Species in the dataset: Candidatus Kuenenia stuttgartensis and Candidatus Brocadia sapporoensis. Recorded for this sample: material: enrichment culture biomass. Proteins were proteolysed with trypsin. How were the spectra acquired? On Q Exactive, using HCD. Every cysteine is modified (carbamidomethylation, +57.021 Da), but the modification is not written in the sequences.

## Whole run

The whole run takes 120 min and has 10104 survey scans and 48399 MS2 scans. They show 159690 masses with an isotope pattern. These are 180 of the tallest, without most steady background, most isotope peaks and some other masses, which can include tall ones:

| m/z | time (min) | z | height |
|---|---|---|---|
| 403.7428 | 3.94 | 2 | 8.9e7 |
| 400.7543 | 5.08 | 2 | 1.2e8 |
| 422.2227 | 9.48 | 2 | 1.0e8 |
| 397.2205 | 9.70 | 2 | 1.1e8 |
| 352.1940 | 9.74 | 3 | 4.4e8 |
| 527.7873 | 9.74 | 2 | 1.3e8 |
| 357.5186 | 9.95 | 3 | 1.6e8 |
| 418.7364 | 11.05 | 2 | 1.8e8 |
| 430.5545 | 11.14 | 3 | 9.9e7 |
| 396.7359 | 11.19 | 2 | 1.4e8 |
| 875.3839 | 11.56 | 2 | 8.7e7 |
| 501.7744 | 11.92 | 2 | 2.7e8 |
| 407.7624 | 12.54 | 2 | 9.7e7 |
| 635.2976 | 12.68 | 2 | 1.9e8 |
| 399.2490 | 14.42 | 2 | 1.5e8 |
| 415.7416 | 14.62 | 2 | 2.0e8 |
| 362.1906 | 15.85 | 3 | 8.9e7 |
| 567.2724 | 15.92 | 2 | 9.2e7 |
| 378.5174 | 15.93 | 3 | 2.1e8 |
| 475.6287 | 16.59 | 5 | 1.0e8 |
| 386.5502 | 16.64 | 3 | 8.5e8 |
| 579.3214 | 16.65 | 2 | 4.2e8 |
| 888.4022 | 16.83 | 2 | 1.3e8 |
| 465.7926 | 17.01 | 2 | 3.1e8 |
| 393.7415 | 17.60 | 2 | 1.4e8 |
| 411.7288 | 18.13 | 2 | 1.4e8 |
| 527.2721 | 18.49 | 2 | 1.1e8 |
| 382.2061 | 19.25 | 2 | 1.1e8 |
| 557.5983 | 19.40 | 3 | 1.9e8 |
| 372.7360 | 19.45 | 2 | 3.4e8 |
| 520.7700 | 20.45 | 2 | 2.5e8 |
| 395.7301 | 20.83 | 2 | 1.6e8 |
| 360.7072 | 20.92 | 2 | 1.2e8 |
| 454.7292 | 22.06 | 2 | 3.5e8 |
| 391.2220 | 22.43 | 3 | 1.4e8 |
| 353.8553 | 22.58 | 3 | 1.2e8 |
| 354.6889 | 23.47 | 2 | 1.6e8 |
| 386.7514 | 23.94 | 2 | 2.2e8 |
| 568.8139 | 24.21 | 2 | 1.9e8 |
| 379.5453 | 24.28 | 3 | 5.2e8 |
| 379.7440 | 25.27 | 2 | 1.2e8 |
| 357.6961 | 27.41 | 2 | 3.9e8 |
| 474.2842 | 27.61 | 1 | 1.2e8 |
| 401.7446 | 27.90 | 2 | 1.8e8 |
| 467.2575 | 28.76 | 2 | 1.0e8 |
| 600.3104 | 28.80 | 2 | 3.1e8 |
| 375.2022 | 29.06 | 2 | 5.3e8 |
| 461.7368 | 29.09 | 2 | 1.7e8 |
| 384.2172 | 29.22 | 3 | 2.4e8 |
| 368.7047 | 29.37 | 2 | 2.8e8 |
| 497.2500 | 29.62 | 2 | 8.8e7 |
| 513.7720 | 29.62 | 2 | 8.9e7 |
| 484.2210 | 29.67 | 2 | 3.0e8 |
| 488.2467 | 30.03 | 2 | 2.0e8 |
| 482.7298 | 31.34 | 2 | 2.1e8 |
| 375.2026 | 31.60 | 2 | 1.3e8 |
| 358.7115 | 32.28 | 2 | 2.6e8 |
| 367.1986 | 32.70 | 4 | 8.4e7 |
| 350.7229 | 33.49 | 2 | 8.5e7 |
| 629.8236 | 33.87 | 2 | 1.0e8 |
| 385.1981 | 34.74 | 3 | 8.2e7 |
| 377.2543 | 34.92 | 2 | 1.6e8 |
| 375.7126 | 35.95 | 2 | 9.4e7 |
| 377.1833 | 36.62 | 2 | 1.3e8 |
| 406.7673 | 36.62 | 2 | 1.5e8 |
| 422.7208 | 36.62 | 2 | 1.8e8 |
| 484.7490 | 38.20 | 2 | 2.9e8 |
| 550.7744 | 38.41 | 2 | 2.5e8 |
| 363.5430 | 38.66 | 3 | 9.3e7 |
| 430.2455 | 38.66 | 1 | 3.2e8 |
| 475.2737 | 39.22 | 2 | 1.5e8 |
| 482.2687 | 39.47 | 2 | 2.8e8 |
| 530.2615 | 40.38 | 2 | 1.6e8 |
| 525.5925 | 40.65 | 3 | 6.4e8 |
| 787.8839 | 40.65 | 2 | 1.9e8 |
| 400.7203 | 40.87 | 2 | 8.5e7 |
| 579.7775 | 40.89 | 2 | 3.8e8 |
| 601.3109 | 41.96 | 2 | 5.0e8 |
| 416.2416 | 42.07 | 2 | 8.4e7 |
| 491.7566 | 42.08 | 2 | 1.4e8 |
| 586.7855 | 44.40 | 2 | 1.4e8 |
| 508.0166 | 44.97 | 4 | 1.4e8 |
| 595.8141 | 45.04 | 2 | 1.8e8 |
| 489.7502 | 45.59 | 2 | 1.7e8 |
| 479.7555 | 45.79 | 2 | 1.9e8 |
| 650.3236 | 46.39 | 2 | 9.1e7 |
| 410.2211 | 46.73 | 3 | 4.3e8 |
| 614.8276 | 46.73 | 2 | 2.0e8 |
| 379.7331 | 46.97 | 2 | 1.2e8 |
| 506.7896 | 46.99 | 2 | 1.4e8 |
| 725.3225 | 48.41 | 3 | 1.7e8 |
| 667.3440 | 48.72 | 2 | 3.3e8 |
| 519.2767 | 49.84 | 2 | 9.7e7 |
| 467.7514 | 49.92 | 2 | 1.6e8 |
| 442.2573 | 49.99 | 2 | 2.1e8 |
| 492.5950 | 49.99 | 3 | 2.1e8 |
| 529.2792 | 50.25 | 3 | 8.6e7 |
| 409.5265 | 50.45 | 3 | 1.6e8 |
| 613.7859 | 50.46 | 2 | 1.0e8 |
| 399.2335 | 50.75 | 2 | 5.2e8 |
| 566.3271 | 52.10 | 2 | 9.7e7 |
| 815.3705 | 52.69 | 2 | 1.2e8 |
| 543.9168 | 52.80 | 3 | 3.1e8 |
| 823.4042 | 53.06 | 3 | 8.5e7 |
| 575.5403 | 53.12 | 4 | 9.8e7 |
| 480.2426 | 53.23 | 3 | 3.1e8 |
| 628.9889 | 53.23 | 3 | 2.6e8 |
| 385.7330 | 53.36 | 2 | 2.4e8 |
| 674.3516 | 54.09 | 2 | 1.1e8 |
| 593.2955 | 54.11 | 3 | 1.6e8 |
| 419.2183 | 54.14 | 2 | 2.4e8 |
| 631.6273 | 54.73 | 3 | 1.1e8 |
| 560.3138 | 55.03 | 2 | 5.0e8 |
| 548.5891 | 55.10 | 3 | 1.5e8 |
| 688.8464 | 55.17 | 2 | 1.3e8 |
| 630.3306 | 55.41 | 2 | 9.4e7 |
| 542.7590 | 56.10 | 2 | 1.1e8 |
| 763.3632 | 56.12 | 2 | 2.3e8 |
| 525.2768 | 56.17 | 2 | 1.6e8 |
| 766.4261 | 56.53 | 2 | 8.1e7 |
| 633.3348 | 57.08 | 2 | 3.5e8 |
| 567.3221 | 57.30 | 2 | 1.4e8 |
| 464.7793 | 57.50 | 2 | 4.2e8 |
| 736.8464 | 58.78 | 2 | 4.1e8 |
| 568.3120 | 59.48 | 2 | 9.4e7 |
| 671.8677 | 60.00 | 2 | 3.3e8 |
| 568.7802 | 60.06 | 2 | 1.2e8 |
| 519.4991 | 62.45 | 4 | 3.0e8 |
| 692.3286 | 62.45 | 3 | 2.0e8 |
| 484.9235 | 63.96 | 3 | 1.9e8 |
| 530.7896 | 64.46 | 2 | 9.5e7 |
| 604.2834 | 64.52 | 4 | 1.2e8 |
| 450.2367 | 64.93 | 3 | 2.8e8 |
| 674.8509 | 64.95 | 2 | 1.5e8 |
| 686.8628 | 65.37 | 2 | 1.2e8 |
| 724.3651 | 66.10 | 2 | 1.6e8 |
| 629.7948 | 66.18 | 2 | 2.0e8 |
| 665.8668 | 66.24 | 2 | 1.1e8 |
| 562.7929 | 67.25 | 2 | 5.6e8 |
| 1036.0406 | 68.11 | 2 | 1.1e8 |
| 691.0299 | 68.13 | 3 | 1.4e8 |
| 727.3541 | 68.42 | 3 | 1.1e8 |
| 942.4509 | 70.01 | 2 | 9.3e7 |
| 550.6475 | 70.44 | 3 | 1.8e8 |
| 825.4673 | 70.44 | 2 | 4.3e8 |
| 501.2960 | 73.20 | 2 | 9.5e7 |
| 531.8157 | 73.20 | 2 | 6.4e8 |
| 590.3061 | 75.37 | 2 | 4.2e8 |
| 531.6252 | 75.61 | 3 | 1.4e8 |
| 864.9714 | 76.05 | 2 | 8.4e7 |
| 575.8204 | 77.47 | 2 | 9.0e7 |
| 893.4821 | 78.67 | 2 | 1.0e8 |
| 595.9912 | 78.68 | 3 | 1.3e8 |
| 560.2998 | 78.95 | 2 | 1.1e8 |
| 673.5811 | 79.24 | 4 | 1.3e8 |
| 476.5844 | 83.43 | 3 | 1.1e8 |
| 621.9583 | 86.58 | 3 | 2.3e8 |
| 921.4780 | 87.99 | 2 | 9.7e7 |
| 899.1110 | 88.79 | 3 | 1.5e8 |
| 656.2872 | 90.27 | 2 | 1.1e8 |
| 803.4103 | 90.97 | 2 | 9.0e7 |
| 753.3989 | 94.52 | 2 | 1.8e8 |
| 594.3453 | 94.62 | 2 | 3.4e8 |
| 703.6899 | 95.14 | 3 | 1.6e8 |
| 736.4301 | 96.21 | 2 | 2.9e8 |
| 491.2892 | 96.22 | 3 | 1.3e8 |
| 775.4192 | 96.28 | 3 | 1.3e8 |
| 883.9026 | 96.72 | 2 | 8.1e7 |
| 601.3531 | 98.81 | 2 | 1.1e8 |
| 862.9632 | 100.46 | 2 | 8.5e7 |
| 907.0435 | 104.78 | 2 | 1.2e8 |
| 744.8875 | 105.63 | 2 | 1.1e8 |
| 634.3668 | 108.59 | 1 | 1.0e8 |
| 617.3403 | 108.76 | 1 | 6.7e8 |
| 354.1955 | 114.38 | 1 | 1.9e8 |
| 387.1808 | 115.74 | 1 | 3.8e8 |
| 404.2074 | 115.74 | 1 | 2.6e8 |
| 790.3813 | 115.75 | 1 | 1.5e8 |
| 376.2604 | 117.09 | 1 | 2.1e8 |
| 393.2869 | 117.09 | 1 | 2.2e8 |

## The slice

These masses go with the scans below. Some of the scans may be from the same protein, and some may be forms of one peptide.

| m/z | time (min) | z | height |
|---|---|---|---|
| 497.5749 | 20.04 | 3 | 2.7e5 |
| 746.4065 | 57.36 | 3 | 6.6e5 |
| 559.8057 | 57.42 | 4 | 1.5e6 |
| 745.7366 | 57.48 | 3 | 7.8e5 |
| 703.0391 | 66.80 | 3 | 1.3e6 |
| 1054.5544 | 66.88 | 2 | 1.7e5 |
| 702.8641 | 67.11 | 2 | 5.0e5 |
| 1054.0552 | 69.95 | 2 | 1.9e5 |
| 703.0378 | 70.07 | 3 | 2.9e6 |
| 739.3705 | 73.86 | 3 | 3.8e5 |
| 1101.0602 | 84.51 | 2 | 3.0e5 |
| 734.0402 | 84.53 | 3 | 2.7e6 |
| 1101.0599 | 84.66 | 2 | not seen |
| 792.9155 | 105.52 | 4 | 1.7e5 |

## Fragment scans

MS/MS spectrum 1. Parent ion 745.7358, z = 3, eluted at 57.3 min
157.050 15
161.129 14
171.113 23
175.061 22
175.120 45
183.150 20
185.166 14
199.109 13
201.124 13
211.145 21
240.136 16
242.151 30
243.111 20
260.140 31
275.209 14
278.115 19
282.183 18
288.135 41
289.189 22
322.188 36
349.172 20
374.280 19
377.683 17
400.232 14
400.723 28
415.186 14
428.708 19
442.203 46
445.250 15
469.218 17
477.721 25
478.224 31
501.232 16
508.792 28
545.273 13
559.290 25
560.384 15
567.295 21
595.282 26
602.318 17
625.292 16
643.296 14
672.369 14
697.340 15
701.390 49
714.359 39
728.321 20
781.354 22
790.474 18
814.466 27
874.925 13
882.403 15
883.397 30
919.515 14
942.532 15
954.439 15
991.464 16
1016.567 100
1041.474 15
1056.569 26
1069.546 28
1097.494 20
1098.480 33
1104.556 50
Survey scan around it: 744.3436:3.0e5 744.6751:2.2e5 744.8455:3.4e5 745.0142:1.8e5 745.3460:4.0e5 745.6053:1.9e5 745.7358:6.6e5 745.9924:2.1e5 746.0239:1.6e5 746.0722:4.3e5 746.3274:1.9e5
Hits:
#1 KTSIGDVIQNYPETESVVKK - 99%
Fragment annotation:
y(9) 1016.567
b(7) 701.390
b(13)-H2O++ 714.359
y(9)++ 508.792
b(8) 814.466
b(10) 1056.569
a(3) 289.189
y(3) 374.280
y(7) 790.474
b(6) 602.318
b(9) 942.532
y(5) 560.384
y(8) 919.515
y(2) 275.209
internal PETESV 643.296

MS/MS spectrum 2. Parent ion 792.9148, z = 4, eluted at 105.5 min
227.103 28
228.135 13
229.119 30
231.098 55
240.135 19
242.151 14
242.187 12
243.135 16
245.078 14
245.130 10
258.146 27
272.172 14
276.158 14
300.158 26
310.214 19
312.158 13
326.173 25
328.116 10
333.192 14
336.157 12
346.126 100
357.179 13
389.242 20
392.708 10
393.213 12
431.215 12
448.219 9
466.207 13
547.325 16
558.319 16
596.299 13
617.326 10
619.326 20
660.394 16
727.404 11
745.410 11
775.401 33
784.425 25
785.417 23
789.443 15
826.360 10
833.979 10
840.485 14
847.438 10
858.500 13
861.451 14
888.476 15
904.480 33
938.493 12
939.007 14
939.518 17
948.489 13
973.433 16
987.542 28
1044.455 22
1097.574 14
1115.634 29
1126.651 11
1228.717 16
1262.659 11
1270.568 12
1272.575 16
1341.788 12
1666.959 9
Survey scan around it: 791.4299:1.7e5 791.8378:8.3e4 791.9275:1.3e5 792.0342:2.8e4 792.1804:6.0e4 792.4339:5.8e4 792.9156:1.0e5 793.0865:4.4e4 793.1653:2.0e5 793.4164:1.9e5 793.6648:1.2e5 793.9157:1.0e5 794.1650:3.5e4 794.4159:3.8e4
Hits:
#1 TEDIAFGATMHNVDPEVIIKELNEIIEK - 90%
Fragment annotation:
b(3) 346.126
b(2) 231.098
y(9) 1115.634
y(8) 987.542
y(2)-H2O 258.146
internal DIA 300.158
internal PEV 326.173
y(3) 389.242
y(10) 1228.717
y(9)++ 558.319
y(7)-H2O 840.485
y(2) 276.158
internal HNVD 466.207
y(7) 858.500
internal ELN 357.179
internal VDP 312.158
b(12)-H2O 1270.568
y(11) 1341.788
y(6)-H2O 727.404
y(6) 745.410
b(3)-H2O 328.116
y(14)++ 833.979
y(14) 1666.959

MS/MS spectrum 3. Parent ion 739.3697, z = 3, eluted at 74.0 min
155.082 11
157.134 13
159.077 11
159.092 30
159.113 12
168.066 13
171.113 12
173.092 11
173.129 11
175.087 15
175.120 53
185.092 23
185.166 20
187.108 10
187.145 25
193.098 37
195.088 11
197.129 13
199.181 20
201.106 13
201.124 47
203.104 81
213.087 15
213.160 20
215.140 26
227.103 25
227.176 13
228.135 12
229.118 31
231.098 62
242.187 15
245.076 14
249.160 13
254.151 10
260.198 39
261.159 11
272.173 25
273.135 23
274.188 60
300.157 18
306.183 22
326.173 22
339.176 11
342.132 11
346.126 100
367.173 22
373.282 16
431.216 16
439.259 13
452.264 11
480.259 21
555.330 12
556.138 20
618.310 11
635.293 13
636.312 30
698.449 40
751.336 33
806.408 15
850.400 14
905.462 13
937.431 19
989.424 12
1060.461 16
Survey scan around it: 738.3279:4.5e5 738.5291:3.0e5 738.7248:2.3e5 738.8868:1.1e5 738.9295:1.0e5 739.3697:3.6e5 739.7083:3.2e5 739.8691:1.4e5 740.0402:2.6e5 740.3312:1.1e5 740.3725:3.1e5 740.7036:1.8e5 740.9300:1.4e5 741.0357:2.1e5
Hits:
#1 TEDIAFGATM(+15.99)HNVDPEVIIK - 90%
Fragment annotation:
b(3) 346.126
a(2) 203.104
b(2) 231.098
y(6) 698.449
y(2) 260.198
y(3)++ 187.145
internal PEV 326.173
internal DIA 300.157
y(3) 373.282
b(2)-H2O 213.087
y(2)-H2O 242.187
internal PEVI 439.259
internal DPE 342.132

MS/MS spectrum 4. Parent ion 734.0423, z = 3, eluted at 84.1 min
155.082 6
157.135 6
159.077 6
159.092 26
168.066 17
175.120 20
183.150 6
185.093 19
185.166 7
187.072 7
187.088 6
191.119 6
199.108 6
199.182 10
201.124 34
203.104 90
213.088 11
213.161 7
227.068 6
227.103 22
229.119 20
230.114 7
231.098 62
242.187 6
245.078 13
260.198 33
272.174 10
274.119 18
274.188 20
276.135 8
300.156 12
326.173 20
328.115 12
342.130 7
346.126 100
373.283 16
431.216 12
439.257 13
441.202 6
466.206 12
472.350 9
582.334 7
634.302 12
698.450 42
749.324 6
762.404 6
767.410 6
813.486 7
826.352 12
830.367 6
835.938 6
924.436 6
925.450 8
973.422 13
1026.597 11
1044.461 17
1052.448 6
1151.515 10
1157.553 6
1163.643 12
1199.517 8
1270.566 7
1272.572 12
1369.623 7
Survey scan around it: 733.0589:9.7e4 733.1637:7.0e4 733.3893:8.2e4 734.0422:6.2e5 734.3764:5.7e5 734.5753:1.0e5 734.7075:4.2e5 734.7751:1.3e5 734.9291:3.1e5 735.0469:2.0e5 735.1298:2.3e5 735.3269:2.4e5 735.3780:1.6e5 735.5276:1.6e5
Compared with scan 3, this peptide measures about 15.98 Da lighter. Recurring here: that scan's b(2), b(3), y(2), y(3) and y(6).
Hits:
#1 TEDIAFGATMHNVDPEVIIK - 99%
Fragment annotation:
b(3) 346.126
a(2) 203.104
b(2) 231.098
y(6) 698.450
internal DI-CO 201.124
y(2) 260.198
internal PE 227.103
internal DI 229.119
internal PEV 326.173
y(3) 373.283
internal PEVI 439.257
internal ED 245.078
b(3)-H2O 328.115
internal HNVD 466.206
y(10) 1163.643
internal DIA 300.156
y(9) 1026.597
b(2)-H2O 213.088
y(4) 472.350
internal AFG 276.135
b(12)-H2O 1270.566
internal GAT 230.114
b(13)-H2O 1369.623
internal VI 213.161
internal VI-CO 185.166
y(10)++ 582.334
y(7) 813.486
internal DPE 342.130
internal ED-H2O 227.068
y(15)++ 835.938
internal PE-CO 199.108
y(2)-H2O 242.187
b(4)-H2O 441.202
y(14)++ 762.404

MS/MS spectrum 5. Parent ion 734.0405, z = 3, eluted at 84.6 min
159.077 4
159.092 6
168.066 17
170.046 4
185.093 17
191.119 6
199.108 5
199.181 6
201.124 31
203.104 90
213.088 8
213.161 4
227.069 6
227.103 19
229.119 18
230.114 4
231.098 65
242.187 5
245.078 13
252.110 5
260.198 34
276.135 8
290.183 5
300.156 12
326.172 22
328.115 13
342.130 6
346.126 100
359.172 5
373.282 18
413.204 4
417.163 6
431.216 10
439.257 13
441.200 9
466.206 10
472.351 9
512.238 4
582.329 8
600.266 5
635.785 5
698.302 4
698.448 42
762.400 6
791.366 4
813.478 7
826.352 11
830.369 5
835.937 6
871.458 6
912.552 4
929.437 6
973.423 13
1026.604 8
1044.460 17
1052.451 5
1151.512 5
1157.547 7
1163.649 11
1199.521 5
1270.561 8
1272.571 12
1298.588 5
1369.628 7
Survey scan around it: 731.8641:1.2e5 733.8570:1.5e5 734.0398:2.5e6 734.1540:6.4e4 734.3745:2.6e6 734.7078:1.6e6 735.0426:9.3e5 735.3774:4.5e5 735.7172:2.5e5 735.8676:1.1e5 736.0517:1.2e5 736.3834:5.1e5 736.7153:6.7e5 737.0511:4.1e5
Same precursor as scan 4 and at about the same time. The peaks in common include scan 4's y(3), y(4), y(6), y(7), y(10), y(10)++, y(14)++ and y(15)++.
Hits:
#1 TEDIAFGATMHNVDPEVIIK - 99%
Fragment annotation:
b(3) 346.126
a(2) 203.104
b(2) 231.098
y(6) 698.448
y(2) 260.198
internal DI-CO 201.124
internal PEV 326.172
internal PE 227.103
y(3) 373.282
internal DI 229.119
internal PEVI 439.257
b(3)-H2O 328.115
internal ED 245.078
internal DIA 300.156
y(10) 1163.649
internal HNVD 466.206
b(4)-H2O 441.200
y(4) 472.351
b(12)-H2O 1270.561
internal AFG 276.135
b(2)-H2O 213.088
y(10)++ 582.329
b(13)-H2O 1369.628
y(7) 813.478
y(16)++ 871.458
internal DPE 342.130
y(15)++ 835.937
y(14)++ 762.400
internal ED-H2O 227.069
internal HN 252.110
b(12)-H2O++ 635.785
internal PE-CO 199.108
y(2)-H2O 242.187
b(15)-H2O++ 791.366
internal GAT 230.114
y(8) 912.552
internal VI 213.161
b(5)-H2O 512.238

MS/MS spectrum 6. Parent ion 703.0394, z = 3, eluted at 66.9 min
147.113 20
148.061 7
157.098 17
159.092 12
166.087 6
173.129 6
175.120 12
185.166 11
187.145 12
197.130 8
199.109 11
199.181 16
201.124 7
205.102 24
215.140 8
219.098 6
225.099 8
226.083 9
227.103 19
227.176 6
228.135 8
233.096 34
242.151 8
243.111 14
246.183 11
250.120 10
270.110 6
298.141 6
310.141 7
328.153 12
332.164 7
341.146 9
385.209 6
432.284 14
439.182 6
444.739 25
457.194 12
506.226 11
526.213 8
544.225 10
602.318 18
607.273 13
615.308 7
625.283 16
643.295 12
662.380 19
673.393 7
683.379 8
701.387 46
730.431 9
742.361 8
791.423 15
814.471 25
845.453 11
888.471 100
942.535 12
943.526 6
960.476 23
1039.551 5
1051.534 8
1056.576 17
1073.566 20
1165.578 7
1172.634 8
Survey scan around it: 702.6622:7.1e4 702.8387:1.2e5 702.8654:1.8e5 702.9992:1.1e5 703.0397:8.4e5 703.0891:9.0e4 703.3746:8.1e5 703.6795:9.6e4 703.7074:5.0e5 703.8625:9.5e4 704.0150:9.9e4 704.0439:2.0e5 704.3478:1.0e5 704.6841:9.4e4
Against scan 1, the neutral mass is about 128.09 Da lighter. The peaks in common include scan 1's b(6), b(7), b(8), b(9) and b(10). Moved by the same mass: that scan's y(3) to 246.183 (y(2) here), y(5) to 432.284 (y(4) here), y(7) to 662.380 (y(6) here), y(8) to 791.423 (y(7) here), y(9) to 888.471 (y(8) here).
Hits:
#1 KTSIGDVIQNYPETESVVK - 99%
Fragment annotation:
y(8) 888.471
b(7) 701.387
y(8)++ 444.739
b(8) 814.471
y(1) 147.113
internal PE 227.103
y(6) 662.380
b(6) 602.318
b(10) 1056.576
y(7) 791.423
internal QN 243.111
y(4) 432.284
internal PETE 457.194
b(9) 942.535
internal PET 328.153
internal PETESV 643.295
internal PE-CO 199.109
y(2) 246.183
internal PETES 544.225
b(7)-H2O 683.379
internal IQ 242.151
y(9) 1051.534
internal PET-H2O 310.141
y(10) 1165.578
a(7) 673.393
internal SI 201.124
y(3)++ 173.129
internal IGDV 385.209
b(10)-NH3 1039.551
Probable co-eluting peptide: TMVIDDTINNIR (2+, m/z 702.86): y(1) 175.120, b(2) 233.096, b(3) 332.164, y(7) 845.453, y(8) 960.476, y(9) 1073.566, y(10) 1172.634

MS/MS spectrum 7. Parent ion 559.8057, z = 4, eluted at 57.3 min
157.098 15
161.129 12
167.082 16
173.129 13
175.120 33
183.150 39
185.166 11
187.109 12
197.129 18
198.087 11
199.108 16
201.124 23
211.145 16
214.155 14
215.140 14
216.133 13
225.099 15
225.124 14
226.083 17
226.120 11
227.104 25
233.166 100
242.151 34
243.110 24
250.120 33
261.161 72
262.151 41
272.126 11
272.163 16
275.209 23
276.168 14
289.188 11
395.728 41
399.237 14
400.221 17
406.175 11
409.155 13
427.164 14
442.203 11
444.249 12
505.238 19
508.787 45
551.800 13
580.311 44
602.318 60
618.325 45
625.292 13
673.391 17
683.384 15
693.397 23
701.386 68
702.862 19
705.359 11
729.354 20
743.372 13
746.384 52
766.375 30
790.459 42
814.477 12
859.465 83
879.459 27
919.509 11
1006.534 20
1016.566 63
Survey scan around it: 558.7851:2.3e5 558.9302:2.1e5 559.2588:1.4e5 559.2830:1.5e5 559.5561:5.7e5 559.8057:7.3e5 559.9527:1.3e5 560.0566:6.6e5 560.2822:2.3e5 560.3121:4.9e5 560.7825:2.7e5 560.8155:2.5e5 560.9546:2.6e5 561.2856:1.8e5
Hits:
#1 KTSIGDVIQNYPETESVVKK isolated at M+1 - 90%
Fragment annotation:
b(7) 701.386
y(9) 1016.566
b(6) 602.318
y(9)++ 508.787
y(2) 275.209
y(12)-NH3++ 702.862
a(7) 673.391
b(8) 814.477
y(8) 919.509
a(3) 289.188
internal GDV 272.126
internal QNY 406.175

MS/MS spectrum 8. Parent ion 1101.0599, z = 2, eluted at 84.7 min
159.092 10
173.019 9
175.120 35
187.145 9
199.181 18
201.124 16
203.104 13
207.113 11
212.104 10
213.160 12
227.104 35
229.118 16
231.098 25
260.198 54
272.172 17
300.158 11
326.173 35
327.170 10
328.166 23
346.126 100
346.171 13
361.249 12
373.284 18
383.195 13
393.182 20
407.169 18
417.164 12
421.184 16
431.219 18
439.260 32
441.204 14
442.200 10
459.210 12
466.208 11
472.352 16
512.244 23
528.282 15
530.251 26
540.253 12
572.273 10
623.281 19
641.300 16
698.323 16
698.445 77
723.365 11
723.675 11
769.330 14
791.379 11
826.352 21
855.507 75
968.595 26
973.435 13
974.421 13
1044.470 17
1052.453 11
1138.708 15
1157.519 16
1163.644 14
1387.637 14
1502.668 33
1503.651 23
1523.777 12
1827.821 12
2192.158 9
Hits:
#1 TEDIAFGATMHNVDPEVIIK isolated at M+1 - 99%
Fragment annotation:
b(3) 346.126
y(6) 698.445
y(2) 260.198
internal PEV 326.173
b(14) 1502.668
internal PEVI 439.260
b(5) 530.251
b(2) 231.098
b(5)-H2O 512.244
y(3) 373.284
a(4) 431.219
y(4) 472.352
b(13) 1387.637
y(10) 1163.644
b(4)-H2O 441.204
a(2) 203.104
y(14) 1523.777
b(4) 459.210
b(17) 1827.821
internal HNVD 466.208
internal DIA 300.158

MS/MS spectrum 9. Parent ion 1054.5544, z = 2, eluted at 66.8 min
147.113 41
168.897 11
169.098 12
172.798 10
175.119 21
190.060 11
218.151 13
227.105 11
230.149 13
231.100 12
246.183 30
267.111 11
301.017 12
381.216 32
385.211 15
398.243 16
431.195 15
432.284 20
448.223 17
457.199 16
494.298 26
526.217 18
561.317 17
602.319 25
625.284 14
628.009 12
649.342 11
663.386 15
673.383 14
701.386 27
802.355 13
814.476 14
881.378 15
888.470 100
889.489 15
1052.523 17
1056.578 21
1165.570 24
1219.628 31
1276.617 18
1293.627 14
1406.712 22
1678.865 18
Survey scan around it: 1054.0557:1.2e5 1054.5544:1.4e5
Hits:
#1 KTSIGDVIQNYPETESVVK isolated at M+1 - 99%
Fragment annotation:
y(8) 888.470
y(1) 147.113
b(11) 1219.628
y(2) 246.183
b(7) 701.386
b(6) 602.319
y(10) 1165.570
y(12) 1406.712
b(10) 1056.578
y(4) 432.284
y(11)-NH3 1276.617
y(5) 561.317
internal IGDV 385.211
y(11) 1293.627
b(8) 814.476
b(2) 230.149
internal ET 231.100
internal PE 227.105

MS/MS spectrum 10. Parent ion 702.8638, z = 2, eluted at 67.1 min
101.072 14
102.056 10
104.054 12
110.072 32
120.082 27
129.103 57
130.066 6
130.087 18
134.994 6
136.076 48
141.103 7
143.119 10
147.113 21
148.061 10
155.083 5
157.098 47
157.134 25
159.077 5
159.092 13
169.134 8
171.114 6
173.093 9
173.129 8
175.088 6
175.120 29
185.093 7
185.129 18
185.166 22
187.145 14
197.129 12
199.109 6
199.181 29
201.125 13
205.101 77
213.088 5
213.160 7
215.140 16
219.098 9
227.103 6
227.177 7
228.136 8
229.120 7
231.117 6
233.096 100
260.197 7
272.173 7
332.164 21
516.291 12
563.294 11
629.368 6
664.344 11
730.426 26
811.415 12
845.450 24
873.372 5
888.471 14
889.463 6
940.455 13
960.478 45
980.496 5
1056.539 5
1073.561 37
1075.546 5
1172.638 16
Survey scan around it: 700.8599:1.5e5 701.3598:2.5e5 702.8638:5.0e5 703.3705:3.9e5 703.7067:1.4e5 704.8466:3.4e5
Hits:
#1 TMVIDDTINNIR - 99%
Fragment annotation:
b(2) 233.096
a(2) 205.101
y(8) 960.478
y(9) 1073.561
y(1) 175.120
y(6) 730.426
y(7) 845.450
b(3) 332.164
y(10) 1172.638
y(4) 516.291
immonium M 104.054
y(9)-NH3 1056.539

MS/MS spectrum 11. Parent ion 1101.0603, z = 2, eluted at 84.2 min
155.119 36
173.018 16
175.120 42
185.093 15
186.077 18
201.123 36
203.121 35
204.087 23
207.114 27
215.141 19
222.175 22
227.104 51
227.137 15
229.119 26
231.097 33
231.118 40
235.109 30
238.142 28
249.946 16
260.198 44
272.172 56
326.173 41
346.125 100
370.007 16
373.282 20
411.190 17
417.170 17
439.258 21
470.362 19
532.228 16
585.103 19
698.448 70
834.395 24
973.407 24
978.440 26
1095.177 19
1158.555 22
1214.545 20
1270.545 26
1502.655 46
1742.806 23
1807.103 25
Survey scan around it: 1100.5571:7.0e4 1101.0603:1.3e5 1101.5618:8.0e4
Hits:
#1 TEDIAFGATMHNVDPEVIIK isolated at M+1 - 70%
#2 anything else - 30%
Fragment annotation:
b(3) 346.125
y(6) 698.448
b(14) 1502.655
y(2) 260.198
internal PEV 326.173
b(2) 231.097
b(12)-H2O 1270.545
internal PEVI 439.258
y(3) 373.282

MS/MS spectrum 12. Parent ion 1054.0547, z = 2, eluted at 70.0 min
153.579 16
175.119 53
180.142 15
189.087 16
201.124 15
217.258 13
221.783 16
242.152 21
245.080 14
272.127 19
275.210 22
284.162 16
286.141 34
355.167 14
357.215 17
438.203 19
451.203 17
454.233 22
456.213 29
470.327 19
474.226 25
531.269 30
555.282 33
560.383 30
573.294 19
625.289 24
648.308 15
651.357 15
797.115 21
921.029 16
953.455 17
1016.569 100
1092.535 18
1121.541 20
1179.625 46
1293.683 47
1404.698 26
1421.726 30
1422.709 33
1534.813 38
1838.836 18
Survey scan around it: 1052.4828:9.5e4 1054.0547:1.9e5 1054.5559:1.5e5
Against scan 1, the neutral mass is about 128.09 Da lighter. The peaks in common include scan 1's y(2), y(5) and y(9). Moved by the same mass: that scan's b(6) to 474.226 (b(5) here), b(7) to 573.294 (b(6) here).
Hits:
#1 TSIGDVIQNYPETESVVKK - 99%
Fragment annotation:
y(9) 1016.569
y(11) 1293.683
y(10) 1179.625
y(13) 1534.813
internal IGD 286.141
b(6)-H2O 555.282
y(5) 560.383
y(12) 1421.726
b(5)-H2O 456.213
y(12)-NH3 1404.698
b(5) 474.226
y(2) 275.210
internal IQ 242.152
b(6) 573.294
internal GDV 272.127
b(3)-H2O 284.162
b(2) 189.087
internal SI 201.124

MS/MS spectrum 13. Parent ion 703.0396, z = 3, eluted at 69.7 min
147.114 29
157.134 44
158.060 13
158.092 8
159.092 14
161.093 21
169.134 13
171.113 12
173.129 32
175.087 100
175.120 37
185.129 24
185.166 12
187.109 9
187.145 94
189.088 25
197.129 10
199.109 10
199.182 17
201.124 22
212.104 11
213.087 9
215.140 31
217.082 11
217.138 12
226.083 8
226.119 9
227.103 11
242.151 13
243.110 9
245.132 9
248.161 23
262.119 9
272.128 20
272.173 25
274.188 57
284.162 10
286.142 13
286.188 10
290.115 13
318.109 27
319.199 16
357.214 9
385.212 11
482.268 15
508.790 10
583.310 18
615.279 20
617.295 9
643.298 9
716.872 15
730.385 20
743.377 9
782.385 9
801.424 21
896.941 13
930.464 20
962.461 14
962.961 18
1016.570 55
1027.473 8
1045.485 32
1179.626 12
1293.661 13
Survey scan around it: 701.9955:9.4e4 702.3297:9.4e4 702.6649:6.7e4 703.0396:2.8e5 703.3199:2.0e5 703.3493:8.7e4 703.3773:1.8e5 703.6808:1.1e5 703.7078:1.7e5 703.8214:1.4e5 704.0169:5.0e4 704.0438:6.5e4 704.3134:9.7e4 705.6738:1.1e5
The same neutral mass as scan 12, at another charge and at about the same time. Shared peaks include scan 12's b(2), y(9), y(10) and y(11).
Hits:
#1 TSIGDVIQNYPETESVVKK - 90%
Fragment annotation:
y(9) 1016.570
y(1) 147.114
b(2) 189.088
a(2) 161.093
y(11) 1293.661
y(10) 1179.626
y(9)++ 508.790
b(3)-H2O 284.162

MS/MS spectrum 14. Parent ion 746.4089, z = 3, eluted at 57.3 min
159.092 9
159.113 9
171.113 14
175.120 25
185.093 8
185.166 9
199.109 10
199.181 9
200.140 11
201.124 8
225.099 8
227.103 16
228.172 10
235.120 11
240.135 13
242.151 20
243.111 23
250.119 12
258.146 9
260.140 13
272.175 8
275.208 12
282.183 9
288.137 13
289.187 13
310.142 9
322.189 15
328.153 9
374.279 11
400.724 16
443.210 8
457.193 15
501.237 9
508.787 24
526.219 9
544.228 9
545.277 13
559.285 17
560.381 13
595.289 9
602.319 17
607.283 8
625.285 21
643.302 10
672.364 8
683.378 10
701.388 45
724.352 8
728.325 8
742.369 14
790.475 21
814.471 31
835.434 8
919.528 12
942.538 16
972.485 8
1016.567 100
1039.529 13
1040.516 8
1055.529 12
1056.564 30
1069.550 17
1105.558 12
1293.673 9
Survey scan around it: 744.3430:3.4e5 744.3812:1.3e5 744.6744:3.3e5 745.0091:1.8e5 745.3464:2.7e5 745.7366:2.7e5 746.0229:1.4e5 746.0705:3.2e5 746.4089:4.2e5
Hits:
#1 KTSIGDVIQNYPETESVVKK isolated at M+2 - 99%
Fragment annotation:
y(9) 1016.567
b(7) 701.388
b(8) 814.471
b(10) 1056.564
y(9)++ 508.787
internal QN 243.111
y(7) 790.475
internal IQ 242.151
b(6) 602.319
internal PE 227.103
b(9) 942.538
internal PETE 457.193
internal IG 171.113
a(3) 289.187
internal SIG-H2O 240.135
y(5) 560.381
y(2) 275.208
y(8) 919.528
y(3) 374.279
internal PETESV 643.302
internal VK 228.172
b(7)-H2O 683.378
internal PE-CO 199.109
b(3)++ 159.092
internal SIG 258.146
internal PET 328.153
internal PETES 544.228
internal PET-H2O 310.142
y(11) 1293.673
b(18)-NH3++ 972.485
internal SI 201.124

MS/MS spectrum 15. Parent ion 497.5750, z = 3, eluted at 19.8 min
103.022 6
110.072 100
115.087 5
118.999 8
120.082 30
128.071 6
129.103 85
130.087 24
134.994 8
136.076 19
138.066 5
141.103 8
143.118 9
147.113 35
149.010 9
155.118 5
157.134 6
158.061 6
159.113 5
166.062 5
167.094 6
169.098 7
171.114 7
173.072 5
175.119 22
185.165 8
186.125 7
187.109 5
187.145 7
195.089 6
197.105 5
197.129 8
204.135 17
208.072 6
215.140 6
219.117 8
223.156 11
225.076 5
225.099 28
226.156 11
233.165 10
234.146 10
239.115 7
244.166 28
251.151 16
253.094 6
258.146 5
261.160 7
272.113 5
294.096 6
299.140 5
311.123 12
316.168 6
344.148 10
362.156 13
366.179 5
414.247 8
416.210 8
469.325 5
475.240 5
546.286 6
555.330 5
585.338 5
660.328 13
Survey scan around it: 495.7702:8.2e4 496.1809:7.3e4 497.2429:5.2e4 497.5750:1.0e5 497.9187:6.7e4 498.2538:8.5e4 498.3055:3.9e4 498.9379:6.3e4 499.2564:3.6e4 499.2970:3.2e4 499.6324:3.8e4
Hits:
#1 HTDNFSKNELER isolated at M+1 - 55%
#2 anything else - 45%
Fragment annotation:
immonium H 110.072
immonium F 120.082
y(1) 175.119
y(5) 660.328
b(2) 239.115
y(4) 546.286

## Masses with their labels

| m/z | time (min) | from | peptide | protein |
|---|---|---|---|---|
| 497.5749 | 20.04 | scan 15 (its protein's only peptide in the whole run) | HTDNFSKNELER isolated at M+1 (uncertain) | Phosphatidylinositol 3- and 4-kinase (Q1Q7A3), if the peptide is right (rests on one peptide) |
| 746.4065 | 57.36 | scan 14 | KTSIGDVIQNYPETESVVKK isolated at M+2 | DUF1858 domain-containing protein (Q1Q0K3) |
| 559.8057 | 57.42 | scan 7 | KTSIGDVIQNYPETESVVKK isolated at M+1 | DUF1858 domain-containing protein (Q1Q0K3) |
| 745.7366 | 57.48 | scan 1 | KTSIGDVIQNYPETESVVKK | DUF1858 domain-containing protein (Q1Q0K3) |
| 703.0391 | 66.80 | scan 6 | KTSIGDVIQNYPETESVVK | DUF1858 domain-containing protein (Q1Q0K3) |
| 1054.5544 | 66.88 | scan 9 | KTSIGDVIQNYPETESVVK isolated at M+1 | DUF1858 domain-containing protein (Q1Q0K3) |
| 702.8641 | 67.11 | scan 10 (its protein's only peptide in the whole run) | TMVIDDTINNIR | Phosphatidylinositol 3- and 4-kinase (Q1Q7A3) (rests on one peptide) |
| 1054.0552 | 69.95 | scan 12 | TSIGDVIQNYPETESVVKK | DUF1858 domain-containing protein (Q1Q0K3) |
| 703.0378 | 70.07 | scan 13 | TSIGDVIQNYPETESVVKK | DUF1858 domain-containing protein (Q1Q0K3) |
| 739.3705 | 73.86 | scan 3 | TEDIAFGATM(+15.99)HNVDPEVIIK | DUF1858 domain-containing protein (Q1Q0K3) |
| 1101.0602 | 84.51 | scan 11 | TEDIAFGATMHNVDPEVIIK isolated at M+1 (uncertain) | DUF1858 domain-containing protein (Q1Q0K3), if the peptide is right |
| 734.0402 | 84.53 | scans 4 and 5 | TEDIAFGATMHNVDPEVIIK | DUF1858 domain-containing protein (Q1Q0K3) |
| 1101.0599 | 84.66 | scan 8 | TEDIAFGATMHNVDPEVIIK isolated at M+1 | DUF1858 domain-containing protein (Q1Q0K3) |
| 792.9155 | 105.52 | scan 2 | TEDIAFGATMHNVDPEVIIKELNEIIEK | DUF1858 domain-containing protein (Q1Q0K3) |

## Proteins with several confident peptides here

- Scans 1, 2, 3, 4, 5, 6, 7, 8, 9, 12, 13 and 14: 5 peptides of DUF1858 domain-containing protein (kuste2773, Q1Q0K3, Kuenenia stuttgartiensis). These scans cover residues 30-49 and 63-90 of its 93 residues. Scan 11 may belong here too.